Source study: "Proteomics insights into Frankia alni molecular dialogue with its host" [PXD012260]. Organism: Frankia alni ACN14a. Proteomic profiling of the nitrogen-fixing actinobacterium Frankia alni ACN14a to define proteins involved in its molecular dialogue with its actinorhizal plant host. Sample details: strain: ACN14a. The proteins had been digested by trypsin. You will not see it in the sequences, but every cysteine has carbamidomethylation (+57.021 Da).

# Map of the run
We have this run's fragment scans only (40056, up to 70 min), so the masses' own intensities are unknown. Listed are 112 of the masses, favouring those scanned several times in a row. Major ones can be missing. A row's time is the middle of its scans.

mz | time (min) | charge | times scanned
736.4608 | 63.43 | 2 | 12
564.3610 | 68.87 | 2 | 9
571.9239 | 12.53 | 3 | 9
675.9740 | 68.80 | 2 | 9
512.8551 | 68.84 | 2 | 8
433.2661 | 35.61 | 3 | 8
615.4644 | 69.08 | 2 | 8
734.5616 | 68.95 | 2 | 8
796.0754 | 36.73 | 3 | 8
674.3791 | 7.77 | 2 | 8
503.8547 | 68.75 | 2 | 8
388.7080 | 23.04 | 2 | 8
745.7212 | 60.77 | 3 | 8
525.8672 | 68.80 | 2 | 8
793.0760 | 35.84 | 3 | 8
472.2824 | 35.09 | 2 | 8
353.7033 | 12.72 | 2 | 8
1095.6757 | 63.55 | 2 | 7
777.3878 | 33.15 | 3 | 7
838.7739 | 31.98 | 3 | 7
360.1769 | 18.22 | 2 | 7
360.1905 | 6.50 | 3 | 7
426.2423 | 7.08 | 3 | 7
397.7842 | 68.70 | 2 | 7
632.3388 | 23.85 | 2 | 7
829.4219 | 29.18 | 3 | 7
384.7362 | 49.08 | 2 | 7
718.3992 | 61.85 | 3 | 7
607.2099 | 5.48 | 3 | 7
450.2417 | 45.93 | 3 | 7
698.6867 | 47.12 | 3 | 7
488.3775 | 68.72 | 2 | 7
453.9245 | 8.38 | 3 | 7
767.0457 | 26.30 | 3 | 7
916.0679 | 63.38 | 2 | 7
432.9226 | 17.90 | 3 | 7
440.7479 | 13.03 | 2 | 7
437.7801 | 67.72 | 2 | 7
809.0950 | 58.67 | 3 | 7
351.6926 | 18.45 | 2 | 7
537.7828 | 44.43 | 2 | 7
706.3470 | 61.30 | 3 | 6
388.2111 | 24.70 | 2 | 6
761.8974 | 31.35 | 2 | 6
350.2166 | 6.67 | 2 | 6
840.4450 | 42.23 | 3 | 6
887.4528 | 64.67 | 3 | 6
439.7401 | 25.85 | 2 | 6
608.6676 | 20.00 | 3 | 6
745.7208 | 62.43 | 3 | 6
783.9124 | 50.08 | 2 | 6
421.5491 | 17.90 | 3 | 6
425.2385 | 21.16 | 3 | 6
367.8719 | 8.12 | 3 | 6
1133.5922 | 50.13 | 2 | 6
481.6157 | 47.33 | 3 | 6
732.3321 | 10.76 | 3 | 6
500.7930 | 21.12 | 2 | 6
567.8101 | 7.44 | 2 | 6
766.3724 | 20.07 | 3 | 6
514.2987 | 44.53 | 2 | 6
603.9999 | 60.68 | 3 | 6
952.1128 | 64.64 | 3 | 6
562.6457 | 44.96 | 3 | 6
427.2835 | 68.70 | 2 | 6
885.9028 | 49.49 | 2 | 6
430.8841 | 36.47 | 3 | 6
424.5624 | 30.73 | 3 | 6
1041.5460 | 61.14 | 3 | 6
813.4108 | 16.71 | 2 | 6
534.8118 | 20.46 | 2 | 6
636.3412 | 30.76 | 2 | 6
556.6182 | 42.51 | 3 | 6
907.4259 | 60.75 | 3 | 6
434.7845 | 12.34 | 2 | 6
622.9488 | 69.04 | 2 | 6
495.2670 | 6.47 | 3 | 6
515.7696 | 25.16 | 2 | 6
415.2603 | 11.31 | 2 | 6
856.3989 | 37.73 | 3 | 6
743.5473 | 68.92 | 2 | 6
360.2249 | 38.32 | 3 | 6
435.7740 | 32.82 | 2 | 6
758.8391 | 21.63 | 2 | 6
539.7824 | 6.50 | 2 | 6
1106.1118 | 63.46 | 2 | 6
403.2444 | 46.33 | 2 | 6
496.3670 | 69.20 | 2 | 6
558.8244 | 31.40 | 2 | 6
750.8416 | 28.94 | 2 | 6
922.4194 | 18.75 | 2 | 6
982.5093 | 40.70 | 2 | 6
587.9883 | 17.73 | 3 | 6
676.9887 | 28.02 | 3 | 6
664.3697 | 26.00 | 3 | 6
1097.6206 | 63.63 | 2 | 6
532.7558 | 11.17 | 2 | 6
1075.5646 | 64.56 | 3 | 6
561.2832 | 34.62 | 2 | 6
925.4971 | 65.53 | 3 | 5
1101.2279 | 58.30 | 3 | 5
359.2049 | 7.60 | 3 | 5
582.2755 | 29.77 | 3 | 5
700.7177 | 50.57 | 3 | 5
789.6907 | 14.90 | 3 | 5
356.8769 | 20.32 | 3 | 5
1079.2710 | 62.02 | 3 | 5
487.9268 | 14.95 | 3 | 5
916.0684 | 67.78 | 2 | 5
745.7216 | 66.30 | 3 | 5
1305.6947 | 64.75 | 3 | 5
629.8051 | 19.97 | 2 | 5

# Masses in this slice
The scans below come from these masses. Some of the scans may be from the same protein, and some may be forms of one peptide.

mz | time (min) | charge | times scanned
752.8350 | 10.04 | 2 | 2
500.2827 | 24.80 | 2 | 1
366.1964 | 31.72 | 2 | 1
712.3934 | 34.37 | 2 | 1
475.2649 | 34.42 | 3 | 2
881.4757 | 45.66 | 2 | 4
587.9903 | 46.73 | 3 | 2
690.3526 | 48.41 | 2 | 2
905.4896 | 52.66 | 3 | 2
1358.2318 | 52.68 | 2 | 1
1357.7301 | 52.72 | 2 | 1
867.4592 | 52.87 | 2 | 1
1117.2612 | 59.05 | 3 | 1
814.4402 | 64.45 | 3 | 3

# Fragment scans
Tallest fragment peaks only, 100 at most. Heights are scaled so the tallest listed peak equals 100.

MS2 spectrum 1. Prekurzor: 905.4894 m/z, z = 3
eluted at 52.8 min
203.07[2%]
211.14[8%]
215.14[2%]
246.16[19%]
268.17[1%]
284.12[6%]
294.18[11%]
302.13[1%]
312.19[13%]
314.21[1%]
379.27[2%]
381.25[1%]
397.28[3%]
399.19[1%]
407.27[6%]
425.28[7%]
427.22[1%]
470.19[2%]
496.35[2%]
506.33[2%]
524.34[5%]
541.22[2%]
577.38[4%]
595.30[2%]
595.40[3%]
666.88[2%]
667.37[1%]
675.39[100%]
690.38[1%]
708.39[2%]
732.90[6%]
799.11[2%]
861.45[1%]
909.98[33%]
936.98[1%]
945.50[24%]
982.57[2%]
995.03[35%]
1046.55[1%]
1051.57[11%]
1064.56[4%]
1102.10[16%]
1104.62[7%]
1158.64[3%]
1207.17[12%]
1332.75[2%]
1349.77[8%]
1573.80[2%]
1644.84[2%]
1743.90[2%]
Peaks accounted for:
ion	m/z
y2 +AR	246.16
y13	1349.77
y13^2+	675.39
y14^2+ +D	732.90
y17^2+ +AAD	861.45
y18^2+ +P	909.98
y19^2+ +A	945.50
y20^2+ +V	995.03
y21^2+ +I	1051.57
y22^2+ +T	1102.10
y23^2+ +L	1158.64
y24^2+ +P	1207.17
b2 +DS	203.07
b3 +V	302.13
b4 +P	399.19
y13-17	1332.75
y13-17^2+	666.88
y19-17^2+	936.98
b3-18	284.12
b6-18	595.30
b7-18	708.39
internal PL	211.14
internal LT	215.14
internal VAP	268.17
internal PLT-18	294.18
internal PLT	312.19
internal TIV	314.21
internal IVAP	381.25
internal VVVV	397.28
internal PLTI	425.28
internal PAADD	470.19
internal PLTIV	524.34
Shortlist:
- DSVPLTIVAPAADDPPRGGVVVVQDAR: 90%
Protein: Dienelactone hydrolase domain-containing protein (FRAAL2875, Q0RLT5)

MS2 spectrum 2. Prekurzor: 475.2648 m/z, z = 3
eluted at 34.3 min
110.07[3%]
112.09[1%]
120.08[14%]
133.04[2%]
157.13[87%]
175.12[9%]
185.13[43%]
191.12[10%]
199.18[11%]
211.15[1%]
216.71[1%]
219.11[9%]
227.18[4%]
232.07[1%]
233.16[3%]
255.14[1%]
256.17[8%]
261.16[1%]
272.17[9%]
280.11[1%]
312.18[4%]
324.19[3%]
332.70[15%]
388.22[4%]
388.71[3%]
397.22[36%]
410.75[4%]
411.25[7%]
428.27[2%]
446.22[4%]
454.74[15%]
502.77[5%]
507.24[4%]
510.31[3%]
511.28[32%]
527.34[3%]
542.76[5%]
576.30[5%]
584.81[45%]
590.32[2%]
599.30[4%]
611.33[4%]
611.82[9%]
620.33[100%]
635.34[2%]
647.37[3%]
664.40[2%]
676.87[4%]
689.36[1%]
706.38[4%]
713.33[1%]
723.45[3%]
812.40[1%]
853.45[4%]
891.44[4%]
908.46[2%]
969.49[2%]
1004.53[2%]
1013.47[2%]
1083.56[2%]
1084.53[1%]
Peaks accounted for:
ion	m/z
y1 +R	175.12
y2 +P	272.17
y3 +R	428.27
y4 +V	527.34
y5 +H	664.40
y5^2+	332.70
y6^2+ +E	397.22
y7 +D	908.46
y7^2+	454.74
y8^2+ +L	511.28
y9^2+ +F	584.81
y10^2+ +A	620.33
y11^2+ +L	676.87
b2 +AL	185.13
b3 +A	256.17
y2-17	255.14
y3-17	411.25
y4-17	510.31
y5-17	647.37
y5-17^2+	324.19
y6-18^2+	388.22
y6-17^2+	388.71
y7-17	891.44
y7-17^2+	446.22
y8-17	1004.53
y8-17^2+	502.77
y9-17^2+	576.30
y10-18^2+	611.33
y10-17^2+	611.82
a2	157.13
internal AF-28	191.12
internal AF	219.11
internal FL-28	233.16
internal FL	261.16
imm. H	110.07
imm. R-17	112.09
imm. F	120.08
Shortlist:
- ALAFLDEHVRPR: 99%
Protein: Dienelactone hydrolase domain-containing protein (FRAAL2875, Q0RLT5)

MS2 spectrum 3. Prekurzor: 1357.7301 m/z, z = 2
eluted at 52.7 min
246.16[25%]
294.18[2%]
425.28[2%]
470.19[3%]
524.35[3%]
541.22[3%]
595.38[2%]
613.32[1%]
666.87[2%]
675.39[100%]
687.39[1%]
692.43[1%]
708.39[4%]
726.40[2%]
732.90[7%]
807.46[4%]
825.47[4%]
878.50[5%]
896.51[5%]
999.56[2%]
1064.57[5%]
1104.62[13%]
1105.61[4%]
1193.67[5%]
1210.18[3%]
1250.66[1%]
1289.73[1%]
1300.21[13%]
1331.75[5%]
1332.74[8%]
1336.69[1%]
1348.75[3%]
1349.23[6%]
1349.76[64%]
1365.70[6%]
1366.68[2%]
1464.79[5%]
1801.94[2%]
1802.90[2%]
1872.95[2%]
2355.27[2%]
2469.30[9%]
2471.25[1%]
The same neutral mass as scan 1, at another charge and at about the same time. The peaks in common include that scan's y2, y13, y13^2+ and y14^2+.
Peaks accounted for:
ion	m/z
y2 +AR	246.16
y10	999.56
y13 +PPR	1349.76
y13^2+	675.39
y14 +D	1464.79
y14^2+	732.90
y26^2+	1300.21
b6	613.32
b7 +I	726.40
b8 +V	825.47
b9 +A	896.51
b13	1250.66
b14 +D	1365.70
b25	2469.30
y13-18	1331.75
y13-17	1332.74
y13-17^2+	666.87
y19-17	1872.95
b7-18	708.39
b8-18	807.46
b9-18	878.50
internal PLTI	425.28
internal PAADD	470.19
internal PLTIV	524.35
internal PLTIVA	595.38
Shortlist:
- DSVPLTIVAPAADDPPRGGVVVVQDAR: 90%
Protein: Dienelactone hydrolase domain-containing protein (FRAAL2875, Q0RLT5)

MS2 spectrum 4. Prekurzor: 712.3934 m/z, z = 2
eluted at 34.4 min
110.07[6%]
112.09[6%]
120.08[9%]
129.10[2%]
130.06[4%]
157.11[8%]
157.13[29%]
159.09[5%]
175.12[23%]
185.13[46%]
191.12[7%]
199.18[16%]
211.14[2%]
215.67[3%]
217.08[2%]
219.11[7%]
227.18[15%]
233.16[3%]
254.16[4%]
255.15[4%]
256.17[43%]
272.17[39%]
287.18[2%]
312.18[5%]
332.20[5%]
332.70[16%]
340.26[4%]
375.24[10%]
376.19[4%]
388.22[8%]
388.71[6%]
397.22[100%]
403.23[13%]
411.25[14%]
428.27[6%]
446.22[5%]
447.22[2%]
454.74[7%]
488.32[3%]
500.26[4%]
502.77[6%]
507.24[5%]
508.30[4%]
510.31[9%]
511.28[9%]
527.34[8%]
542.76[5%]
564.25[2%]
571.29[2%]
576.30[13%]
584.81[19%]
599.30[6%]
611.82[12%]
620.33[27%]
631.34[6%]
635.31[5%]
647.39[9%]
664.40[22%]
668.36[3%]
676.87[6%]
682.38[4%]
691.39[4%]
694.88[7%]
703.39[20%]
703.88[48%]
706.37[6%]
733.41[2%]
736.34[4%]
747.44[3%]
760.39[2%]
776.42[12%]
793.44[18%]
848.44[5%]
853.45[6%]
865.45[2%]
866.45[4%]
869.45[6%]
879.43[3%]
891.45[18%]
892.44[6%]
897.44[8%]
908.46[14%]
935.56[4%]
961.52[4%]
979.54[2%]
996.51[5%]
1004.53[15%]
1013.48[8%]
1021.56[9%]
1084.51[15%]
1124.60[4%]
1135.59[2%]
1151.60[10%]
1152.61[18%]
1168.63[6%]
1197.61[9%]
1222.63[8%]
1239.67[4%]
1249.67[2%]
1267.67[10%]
The same neutral mass as scan 2, in a different charge state and at about the same time. Shared peaks include scan 2's y5, y6^2+, y7, y7^2+, y8^2+, y9^2+, y10^2+ and y11^2+.
Peaks accounted for:
ion	m/z
y1 +R	175.12
y2 +P	272.17
y3 +R	428.27
y4 +V	527.34
y5 +H	664.40
y6 +E	793.44
y6^2+	397.22
y7 +D	908.46
y7^2+	454.74
y8 +L	1021.56
y8^2+	511.28
y9 +F	1168.63
y9^2+	584.81
y10 +A	1239.67
y10^2+	620.33
y11^2+ +L	676.87
b2 +AL	185.13
b3 +A	256.17
b4 +F	403.23
b6 +LD	631.34
b7 +E	760.39
b8 +H	897.44
b9 +V	996.51
b10 +R	1152.61
b11 +P	1249.67
y1-18	157.11
y2-18	254.16
y2-17	255.15
y3-17	411.25
y4-17	510.31
y6-17	776.42
y6-18^2+	388.22
y6-17^2+	388.71
y7-17	891.45
y7-17^2+	446.22
y8-17	1004.53
y8-17^2+	502.77
y9-17	1151.60
y9-17^2+	576.30
y10-17	1222.63
y10-17^2+	611.82
y11-17^2+	668.36
b8-18	879.43
b10-17	1135.59
a2	157.13
a4	375.24
a8	869.45
precursor-18^2+	703.39
precursor-17^2+	703.88
internal AF-28	191.12
internal AF	219.11
internal LAF	332.20
internal FLD	376.19
imm. H	110.07
imm. R-17	112.09
imm. F	120.08
Shortlist:
- ALAFLDEHVRPR: 99%
Protein: Dienelactone hydrolase domain-containing protein (FRAAL2875, Q0RLT5)

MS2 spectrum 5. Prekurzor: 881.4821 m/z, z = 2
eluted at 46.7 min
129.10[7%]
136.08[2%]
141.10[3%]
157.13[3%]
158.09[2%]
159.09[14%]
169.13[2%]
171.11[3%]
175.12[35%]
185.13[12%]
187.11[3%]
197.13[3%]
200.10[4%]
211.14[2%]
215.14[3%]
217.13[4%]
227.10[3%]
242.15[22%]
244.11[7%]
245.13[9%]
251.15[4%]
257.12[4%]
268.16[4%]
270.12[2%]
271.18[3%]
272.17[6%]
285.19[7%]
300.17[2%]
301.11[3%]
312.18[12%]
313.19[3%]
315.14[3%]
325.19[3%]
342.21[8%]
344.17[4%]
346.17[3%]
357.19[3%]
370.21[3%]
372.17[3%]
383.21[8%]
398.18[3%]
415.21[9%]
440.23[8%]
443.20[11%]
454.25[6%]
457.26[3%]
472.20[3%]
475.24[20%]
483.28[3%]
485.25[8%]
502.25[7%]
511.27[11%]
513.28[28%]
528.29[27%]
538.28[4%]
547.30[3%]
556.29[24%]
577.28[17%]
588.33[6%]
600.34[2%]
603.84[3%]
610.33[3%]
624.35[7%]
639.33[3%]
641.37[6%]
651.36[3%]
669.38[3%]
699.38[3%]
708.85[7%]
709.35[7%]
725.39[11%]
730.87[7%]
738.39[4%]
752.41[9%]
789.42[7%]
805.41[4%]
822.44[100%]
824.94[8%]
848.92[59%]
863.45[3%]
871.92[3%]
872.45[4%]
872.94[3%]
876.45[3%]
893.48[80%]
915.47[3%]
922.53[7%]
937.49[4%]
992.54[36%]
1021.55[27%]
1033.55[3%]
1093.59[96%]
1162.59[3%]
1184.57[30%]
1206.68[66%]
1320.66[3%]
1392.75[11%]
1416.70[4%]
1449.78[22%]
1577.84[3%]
Peaks accounted for:
ion	m/z
y1 +R	175.12
y2 +H	312.18
y3 +Y	475.24
y4 +L	588.33
y5 +H	725.39
y6 +P	822.44
y7 +A	893.48
y8 +V	992.54
y9 +T	1093.59
y9^2+	547.30
y10 +L	1206.68
y10^2+	603.84
y11 +W	1392.75
y12 +G	1449.78
y14 +GA	1577.84
y14^2+	789.42
y15^2+ +A	824.94
b2 +LA	185.13
b3 +G	242.15
b4 +A	313.19
b5 +G	370.21
b6 +W	556.29
b7 +L	669.38
y1-17	158.09
y6-17	805.41
y7-17	876.45
b6-18	538.28
b7-18	651.36
b8-18	752.41
a2	157.13
a4	285.19
a5	342.21
a6	528.29
a7	641.37
internal VA	171.11
internal LT-18	197.13
internal AGA	200.10
internal LT	215.14
internal GW	244.11
internal HL	251.15
internal AGAG	257.12
internal VAP	268.16
internal AGW	315.14
internal GWL	357.19
internal GAGW	372.17
internal PHLY	511.27
imm. Y	136.08
imm. W	159.09
Shortlist:
- LAGAGWLTVAPHLYHR: 99%
Protein: Dienelactone hydrolase domain-containing protein (FRAAL2875, Q0RLT5)

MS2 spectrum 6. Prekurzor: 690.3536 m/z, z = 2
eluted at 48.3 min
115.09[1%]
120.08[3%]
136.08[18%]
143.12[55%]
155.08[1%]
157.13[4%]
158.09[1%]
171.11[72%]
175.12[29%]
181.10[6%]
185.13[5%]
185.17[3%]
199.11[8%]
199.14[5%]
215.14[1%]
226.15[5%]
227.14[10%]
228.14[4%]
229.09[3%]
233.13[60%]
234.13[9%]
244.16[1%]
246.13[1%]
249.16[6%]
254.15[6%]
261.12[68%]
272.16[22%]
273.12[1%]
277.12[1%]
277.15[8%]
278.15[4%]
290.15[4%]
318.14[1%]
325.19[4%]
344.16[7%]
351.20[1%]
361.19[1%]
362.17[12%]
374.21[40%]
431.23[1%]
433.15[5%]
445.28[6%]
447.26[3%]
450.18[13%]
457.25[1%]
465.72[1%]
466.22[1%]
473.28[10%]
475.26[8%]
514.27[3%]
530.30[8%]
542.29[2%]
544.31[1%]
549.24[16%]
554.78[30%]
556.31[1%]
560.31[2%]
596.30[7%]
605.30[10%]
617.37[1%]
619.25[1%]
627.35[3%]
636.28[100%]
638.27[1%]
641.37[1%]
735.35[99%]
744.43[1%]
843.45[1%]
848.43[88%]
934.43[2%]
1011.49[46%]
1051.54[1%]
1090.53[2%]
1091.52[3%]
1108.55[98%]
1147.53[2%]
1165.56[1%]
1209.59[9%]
Peaks accounted for:
ion	m/z
y1 +R	175.12
y2 +D	290.15
y3 +C	450.18
y4 +V	549.24
y5 +S	636.28
y6 +V	735.35
y7 +L	848.43
y8 +Y	1011.49
y9 +P	1108.55
y9^2+	554.78
y10 +T	1209.59
y10^2+	605.30
b2 +GI	171.11
b3 +T	272.16
b7	744.43
y1-17	158.09
y2-17	273.12
y3-17	433.15
y5-17	619.25
y9-18	1090.53
y9-17	1091.52
y10-18^2+	596.30
b3-18	254.15
b4-18	351.20
b5-18	514.27
b6-18	627.35
a2	143.12
a3	244.16
internal TP-18	181.10
internal TP	199.11
internal IT	215.14
internal PY-28	233.13
internal YL-28	249.16
internal PY	261.12
internal YL	277.15
internal TPY-18	344.16
internal TPY	362.17
internal PYL	374.21
internal PYLV	473.28
internal ITPY	475.26
internal PYLVS	560.31
imm. Y	136.08
Shortlist:
- GITPYLVSVCDR: 99%
Protein: Dienelactone hydrolase domain-containing protein (FRAAL2875, Q0RLT5)

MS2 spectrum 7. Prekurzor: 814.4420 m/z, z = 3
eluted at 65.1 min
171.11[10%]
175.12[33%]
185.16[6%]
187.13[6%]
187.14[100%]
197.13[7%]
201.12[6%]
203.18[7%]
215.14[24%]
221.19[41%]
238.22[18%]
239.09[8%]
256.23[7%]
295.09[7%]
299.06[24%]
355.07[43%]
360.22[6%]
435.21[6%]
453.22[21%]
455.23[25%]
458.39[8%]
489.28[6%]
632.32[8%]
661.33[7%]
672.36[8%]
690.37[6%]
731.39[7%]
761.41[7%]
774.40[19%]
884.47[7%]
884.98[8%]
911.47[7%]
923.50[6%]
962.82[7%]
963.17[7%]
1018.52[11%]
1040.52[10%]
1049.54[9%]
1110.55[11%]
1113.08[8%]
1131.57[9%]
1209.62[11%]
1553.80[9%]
Peaks accounted for: no assignments
Shortlist: none found

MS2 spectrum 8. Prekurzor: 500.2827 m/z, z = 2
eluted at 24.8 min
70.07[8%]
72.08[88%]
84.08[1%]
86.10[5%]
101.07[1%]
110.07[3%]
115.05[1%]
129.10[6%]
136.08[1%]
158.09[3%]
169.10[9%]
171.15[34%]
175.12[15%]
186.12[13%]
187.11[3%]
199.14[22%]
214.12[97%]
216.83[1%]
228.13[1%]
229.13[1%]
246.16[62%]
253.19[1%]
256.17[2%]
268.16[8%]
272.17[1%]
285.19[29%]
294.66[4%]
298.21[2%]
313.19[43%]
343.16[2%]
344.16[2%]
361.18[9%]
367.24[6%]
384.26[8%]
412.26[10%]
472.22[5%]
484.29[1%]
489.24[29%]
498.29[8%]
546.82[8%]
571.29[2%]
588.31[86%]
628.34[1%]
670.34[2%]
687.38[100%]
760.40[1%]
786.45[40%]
Peaks accounted for:
ion	m/z
y1 +R	175.12
y2 +A	246.16
y3 +D	361.18
y4 +Q	489.24
y5 +V	588.31
y5^2+	294.66
y6 +V	687.38
y7 +V	786.45
b2 +GG	115.05
b3 +V	214.12
b4 +V	313.19
b5 +V	412.26
y1-17	158.09
y2-17	229.13
y3-17	344.16
y4-17	472.22
y5-17	571.29
a3	186.12
a4	285.19
a5	384.26
internal VV-28	171.15
internal VV	199.14
internal VQ	228.13
internal VVV	298.21
internal VQD	343.16
imm. V	72.08
imm. Q	101.07
Shortlist:
- GGVVVVQDAR: 99%
Protein: Dienelactone hydrolase domain-containing protein (FRAAL2875, Q0RLT5)

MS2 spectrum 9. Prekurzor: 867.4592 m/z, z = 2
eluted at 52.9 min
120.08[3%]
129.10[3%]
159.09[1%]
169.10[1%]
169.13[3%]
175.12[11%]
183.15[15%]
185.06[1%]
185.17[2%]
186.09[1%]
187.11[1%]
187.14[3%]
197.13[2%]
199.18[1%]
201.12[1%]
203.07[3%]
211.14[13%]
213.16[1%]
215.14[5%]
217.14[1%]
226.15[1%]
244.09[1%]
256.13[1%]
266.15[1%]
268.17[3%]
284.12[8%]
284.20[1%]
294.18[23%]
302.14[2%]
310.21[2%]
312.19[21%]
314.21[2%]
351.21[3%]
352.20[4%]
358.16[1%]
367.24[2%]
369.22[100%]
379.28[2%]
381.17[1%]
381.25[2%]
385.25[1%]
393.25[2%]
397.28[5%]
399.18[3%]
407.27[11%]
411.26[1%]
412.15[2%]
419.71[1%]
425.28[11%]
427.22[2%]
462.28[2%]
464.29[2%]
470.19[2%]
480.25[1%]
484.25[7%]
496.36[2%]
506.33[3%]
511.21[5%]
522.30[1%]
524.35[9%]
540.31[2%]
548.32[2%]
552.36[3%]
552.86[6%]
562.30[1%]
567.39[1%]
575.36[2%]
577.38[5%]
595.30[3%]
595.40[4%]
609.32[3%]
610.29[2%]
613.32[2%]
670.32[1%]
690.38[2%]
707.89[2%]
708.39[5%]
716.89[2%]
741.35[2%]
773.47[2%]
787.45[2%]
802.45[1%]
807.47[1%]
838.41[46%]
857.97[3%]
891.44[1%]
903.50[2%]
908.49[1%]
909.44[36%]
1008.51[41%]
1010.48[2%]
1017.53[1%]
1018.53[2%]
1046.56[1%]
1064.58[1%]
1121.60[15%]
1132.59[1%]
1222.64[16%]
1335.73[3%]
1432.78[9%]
Relative to scan 3, the neutral mass is about 980.54 Da lighter. Shared peaks include that scan's b6. Moved by the same mass: that scan's y13 to 369.22 (y3 here), y14 to 484.25 (y4 here).
Peaks accounted for:
ion	m/z
y1 +R	175.12
y3 +PP	369.22
y4 +D	484.25
y6 +AD	670.32
y7 +A	741.35
y8 +P	838.41
y8^2+	419.71
y9 +A	909.44
y10 +V	1008.51
y11 +I	1121.60
y12 +T	1222.64
y13 +L	1335.73
y14 +P	1432.78
y14^2+	716.89
b2 +DS	203.07
b3 +V	302.14
b4 +P	399.18
b6 +LT	613.32
y3-18	351.21
y3-17	352.20
y9-18	891.44
y14-18^2+	707.89
b2-18	185.06
b3-18	284.12
b4-18	381.17
b6-18	595.30
b7-18	708.39
b8-18	807.47
internal AP	169.10
internal VP-28	169.13
internal PL-28	183.15
internal IV-28	185.17
internal SV	187.11
internal LT-28	187.14
internal VP	197.13
internal PL	211.14
internal IV	213.16
internal LT	215.14
internal VAP	268.17
internal IVA	284.20
internal PLT-18	294.18
internal VPL	310.21
internal PLT	312.19
internal TIVA	385.25
internal VPLT	411.26
internal PLTI	425.28
internal PAADD	470.19
internal PLTIV	524.35
Shortlist:
- DSVPLTIVAPAADDPPR: 99%
Protein: Dienelactone hydrolase domain-containing protein (FRAAL2875, Q0RLT5)

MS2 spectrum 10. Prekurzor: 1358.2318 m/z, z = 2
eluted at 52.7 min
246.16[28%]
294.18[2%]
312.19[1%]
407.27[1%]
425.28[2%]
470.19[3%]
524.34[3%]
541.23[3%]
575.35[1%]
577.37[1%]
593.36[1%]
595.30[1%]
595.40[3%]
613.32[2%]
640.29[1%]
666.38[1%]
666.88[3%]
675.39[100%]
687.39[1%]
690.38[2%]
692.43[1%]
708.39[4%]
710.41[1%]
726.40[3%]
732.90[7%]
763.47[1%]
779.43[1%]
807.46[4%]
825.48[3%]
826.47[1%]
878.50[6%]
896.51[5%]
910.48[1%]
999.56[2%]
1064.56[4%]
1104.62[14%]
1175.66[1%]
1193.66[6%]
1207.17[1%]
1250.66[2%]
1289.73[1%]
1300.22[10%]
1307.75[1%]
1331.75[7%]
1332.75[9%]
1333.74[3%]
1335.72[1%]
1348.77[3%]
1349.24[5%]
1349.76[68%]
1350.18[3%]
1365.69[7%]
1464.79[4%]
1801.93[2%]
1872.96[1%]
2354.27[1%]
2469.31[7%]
Peaks accounted for:
ion	m/z
y2 +AR	246.16
y10	999.56
y13 +PPR	1349.76
y13^2+	675.39
y14 +D	1464.79
y14^2+	732.90
y24^2+	1207.17
y26^2+ +SV	1300.22
b6	613.32
b7 +I	726.40
b8 +V	825.48
b9 +A	896.51
b13	1250.66
b14 +D	1365.69
b24	2354.27
b25 +D	2469.31
y13-18	1331.75
y13-18^2+	666.38
y13-17^2+	666.88
y18-17	1801.93
y19-17	1872.96
b7-18	708.39
b8-18	807.46
b9-18	878.50
internal PLT-18	294.18
internal PLT	312.19
internal PLTI	425.28
internal PAADD	470.19
internal PLTIV	524.34
y13-18 isotope	1332.75
Shortlist:
- DSVPLTIVAPAADDPPRGGVVVVQDAR at M+1: 90%
Protein: Dienelactone hydrolase domain-containing protein (FRAAL2875, Q0RLT5)

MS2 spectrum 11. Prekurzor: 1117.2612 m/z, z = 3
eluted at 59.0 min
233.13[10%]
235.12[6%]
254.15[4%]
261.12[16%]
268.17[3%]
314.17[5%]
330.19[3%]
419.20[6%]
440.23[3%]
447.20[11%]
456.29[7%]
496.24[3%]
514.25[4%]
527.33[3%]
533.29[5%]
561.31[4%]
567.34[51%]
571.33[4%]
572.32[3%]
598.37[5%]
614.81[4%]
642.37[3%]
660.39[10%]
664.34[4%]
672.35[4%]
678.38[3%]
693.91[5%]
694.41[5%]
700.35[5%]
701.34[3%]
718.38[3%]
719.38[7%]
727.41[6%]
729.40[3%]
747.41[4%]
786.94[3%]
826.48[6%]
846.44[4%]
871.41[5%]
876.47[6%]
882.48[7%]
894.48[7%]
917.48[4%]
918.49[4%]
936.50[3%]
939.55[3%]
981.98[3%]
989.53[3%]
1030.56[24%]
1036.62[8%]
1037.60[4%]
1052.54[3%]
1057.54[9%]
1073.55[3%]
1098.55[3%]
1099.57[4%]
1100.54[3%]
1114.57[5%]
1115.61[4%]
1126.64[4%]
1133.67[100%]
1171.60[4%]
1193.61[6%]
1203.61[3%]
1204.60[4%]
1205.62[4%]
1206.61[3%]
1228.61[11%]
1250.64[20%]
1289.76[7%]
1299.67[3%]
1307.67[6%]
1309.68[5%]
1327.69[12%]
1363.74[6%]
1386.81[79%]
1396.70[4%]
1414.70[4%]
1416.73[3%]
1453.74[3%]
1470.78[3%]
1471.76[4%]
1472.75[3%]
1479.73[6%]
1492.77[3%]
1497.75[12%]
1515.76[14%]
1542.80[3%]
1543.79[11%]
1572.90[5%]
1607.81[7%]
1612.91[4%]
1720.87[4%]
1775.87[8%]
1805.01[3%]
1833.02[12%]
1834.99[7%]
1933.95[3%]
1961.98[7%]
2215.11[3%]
Peaks accounted for:
ion	m/z
y4	456.29
y5 +A	527.33
y6 +A	598.37
y7 +E	727.41
y8 +V	826.48
y9 +L	939.55
y10 +P	1036.62
y11 +P	1133.67
y11^2+	567.34
y13 +GV	1289.76
y14 +P	1386.81
y14^2+	693.91
y15 +W	1572.90
y15^2+	786.94
y17 +PY	1833.02
b2 +HP	235.12
b6	561.31
b7 +V	660.39
b8 +S	747.41
b9 +F	894.48
b10 +Y	1057.54
b11 +G	1114.57
b12 +G	1171.60
b13 +G	1228.61
b13^2+	614.81
b14 +V	1327.69
b14^2+	664.34
b15 +S	1414.70
b16 +T	1515.76
b18 +PY	1775.87
b19 +W	1961.98
b22 +PGV	2215.11
b3-18	330.19
b7-18	642.37
b8-18	729.40
b9-18	876.47
b14-18	1309.68
b15-18	1396.70
b16-18	1497.75
a19	1933.95
internal PY-28	233.13
internal PGV	254.15
internal PY	261.12
internal WPGV	440.23
internal PYW	447.20
internal PYWPGV	700.35
y14^2+ isotope	694.41
Shortlist:
- HPLAAAVSFYGGGVSTPYWPGVPPLVEAAPALR at M+2: 99%
Protein: Dienelactone hydrolase domain-containing protein (FRAAL2875, Q0RLT5)

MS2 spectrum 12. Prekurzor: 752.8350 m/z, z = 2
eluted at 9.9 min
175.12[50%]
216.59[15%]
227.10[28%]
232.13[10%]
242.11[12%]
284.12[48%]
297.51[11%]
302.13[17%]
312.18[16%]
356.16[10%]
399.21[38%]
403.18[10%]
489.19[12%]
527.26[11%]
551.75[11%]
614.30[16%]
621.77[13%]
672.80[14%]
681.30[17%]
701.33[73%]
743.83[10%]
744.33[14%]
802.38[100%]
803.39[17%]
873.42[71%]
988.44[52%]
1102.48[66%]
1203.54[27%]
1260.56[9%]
Peaks accounted for:
ion	m/z
y1 +R	175.12
y2 +H	312.18
y3 +S	399.21
y4 +Q	527.26
y5 +S	614.30
y6 +S	701.33
y7 +T	802.38
y8 +A	873.42
y9 +D	988.44
y10 +N	1102.48
y10^2+	551.75
y11 +T	1203.54
y12 +G	1260.56
y13^2+ +T	681.30
b3 +(ac)-TTG	302.13
b4 +T	403.18
y12-18^2+	621.77
y13-17^2+	672.80
b2-18	227.10
b3-18	284.12
precursor-18^2+	743.83
precursor-17^2+	744.33
Shortlist:
- (ac)-TTGTNDATSSQSHR: 99%
Protein: Dienelactone hydrolase domain-containing protein (FRAAL2875, Q0RLT5)

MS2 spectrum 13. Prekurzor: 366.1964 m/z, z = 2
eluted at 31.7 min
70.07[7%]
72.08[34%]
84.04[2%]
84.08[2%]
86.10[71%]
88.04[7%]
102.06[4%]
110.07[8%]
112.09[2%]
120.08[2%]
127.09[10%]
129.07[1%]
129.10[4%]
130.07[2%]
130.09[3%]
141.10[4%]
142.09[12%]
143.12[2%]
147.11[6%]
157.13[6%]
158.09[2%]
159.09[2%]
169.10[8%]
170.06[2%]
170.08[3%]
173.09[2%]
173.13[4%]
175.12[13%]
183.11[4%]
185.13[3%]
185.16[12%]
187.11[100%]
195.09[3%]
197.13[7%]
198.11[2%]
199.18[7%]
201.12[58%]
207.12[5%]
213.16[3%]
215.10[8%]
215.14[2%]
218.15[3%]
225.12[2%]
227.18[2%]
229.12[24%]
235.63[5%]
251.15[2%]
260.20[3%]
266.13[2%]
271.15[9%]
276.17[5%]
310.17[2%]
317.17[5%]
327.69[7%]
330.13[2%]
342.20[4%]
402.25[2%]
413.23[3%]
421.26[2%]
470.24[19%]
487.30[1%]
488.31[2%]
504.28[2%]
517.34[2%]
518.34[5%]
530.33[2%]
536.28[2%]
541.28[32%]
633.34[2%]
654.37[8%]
Peaks accounted for: no assignments
Shortlist: not identified

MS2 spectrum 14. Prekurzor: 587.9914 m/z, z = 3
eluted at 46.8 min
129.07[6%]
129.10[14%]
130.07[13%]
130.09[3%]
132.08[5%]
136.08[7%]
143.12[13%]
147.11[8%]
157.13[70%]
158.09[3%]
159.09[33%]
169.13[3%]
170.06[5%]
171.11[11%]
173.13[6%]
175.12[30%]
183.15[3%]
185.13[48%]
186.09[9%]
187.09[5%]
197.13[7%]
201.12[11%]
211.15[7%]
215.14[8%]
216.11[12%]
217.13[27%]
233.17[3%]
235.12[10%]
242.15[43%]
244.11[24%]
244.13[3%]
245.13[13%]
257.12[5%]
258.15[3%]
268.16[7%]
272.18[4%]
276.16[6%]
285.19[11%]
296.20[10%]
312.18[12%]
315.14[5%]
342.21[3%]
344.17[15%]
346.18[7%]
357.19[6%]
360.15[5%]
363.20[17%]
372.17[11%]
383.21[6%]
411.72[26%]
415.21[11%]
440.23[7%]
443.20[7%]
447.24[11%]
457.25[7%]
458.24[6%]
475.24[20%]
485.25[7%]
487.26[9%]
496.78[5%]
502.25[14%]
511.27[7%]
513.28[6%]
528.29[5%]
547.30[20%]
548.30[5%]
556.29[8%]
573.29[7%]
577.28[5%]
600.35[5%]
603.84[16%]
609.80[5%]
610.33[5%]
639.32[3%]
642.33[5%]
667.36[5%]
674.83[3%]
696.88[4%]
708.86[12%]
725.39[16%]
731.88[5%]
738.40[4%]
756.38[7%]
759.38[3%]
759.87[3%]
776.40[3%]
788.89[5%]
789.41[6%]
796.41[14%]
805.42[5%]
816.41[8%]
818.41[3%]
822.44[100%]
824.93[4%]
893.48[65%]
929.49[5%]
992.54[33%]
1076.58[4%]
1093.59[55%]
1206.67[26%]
Same neutral mass as scan 5, in a different charge state and at about the same time. Recurring here: scan 5's y6, y7, y8, y9, y9^2+, y10, y10^2+ and y14^2+.
Peaks accounted for:
ion	m/z
y1 +R	175.12
y2 +H	312.18
y3 +Y	475.24
y5 +HL	725.39
y5^2+	363.20
y6 +P	822.44
y6^2+	411.72
y7 +A	893.48
y7^2+	447.24
y8 +V	992.54
y8^2+	496.78
y9 +T	1093.59
y9^2+	547.30
y10 +L	1206.67
y10^2+	603.84
y11^2+ +W	696.88
y14^2+ +GAG	789.41
b2 +LA	185.13
b3 +G	242.15
b6 +AGW	556.29
y1-17	158.09
y6-17	805.42
a2	157.13
a6	528.29
internal AG	129.07
internal VA-28	143.12
internal VA	171.11
internal TV-28	173.13
internal GAG	186.09
internal LT-18	197.13
internal TV	201.12
internal LT	215.14
internal GW-28	216.11
internal PH	235.12
internal GW	244.11
internal AGAG	257.12
internal VAP	268.16
internal AGW	315.14
internal GWL	357.19
internal GAGW	372.17
internal GWLT	458.24
internal PHLY	511.27
imm. Y	136.08
imm. W	159.09
Shortlist:
- LAGAGWLTVAPHLYHR: 99%
Protein: Dienelactone hydrolase domain-containing protein (FRAAL2875, Q0RLT5)

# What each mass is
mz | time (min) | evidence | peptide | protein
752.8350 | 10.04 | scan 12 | (ac)-TTGTNDATSSQSHR | Dienelactone hydrolase domain-containing protein (Q0RLT5)
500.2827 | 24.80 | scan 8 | GGVVVVQDAR | Dienelactone hydrolase domain-containing protein (Q0RLT5)
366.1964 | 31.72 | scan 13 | not assigned | -
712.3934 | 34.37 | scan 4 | ALAFLDEHVRPR | Dienelactone hydrolase domain-containing protein (Q0RLT5)
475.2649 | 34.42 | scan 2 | ALAFLDEHVRPR | Dienelactone hydrolase domain-containing protein (Q0RLT5)
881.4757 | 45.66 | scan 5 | LAGAGWLTVAPHLYHR | Dienelactone hydrolase domain-containing protein (Q0RLT5)
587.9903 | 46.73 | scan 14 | LAGAGWLTVAPHLYHR | Dienelactone hydrolase domain-containing protein (Q0RLT5)
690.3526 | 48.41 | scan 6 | GITPYLVSVCDR | Dienelactone hydrolase domain-containing protein (Q0RLT5)
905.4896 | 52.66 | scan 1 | DSVPLTIVAPAADDPPRGGVVVVQDAR | Dienelactone hydrolase domain-containing protein (Q0RLT5)
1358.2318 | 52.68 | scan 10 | DSVPLTIVAPAADDPPRGGVVVVQDAR at M+1 | Dienelactone hydrolase domain-containing protein (Q0RLT5)
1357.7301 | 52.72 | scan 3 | DSVPLTIVAPAADDPPRGGVVVVQDAR | Dienelactone hydrolase domain-containing protein (Q0RLT5)
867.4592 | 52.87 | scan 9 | DSVPLTIVAPAADDPPR | Dienelactone hydrolase domain-containing protein (Q0RLT5)
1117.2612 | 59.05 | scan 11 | HPLAAAVSFYGGGVSTPYWPGVPPLVEAAPALR at M+2 | Dienelactone hydrolase domain-containing protein (Q0RLT5)
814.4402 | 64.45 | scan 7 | not assigned | -

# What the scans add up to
- Scans 1, 2, 3, 4, 5, 6, 8, 9, 10, 11, 12 and 14: 8 peptides of Dienelactone hydrolase domain-containing protein (FRAAL2875, Q0RLT5). These scans cover residues 2-15, 31-85, 152-184 and 250-261 of its 261 residues.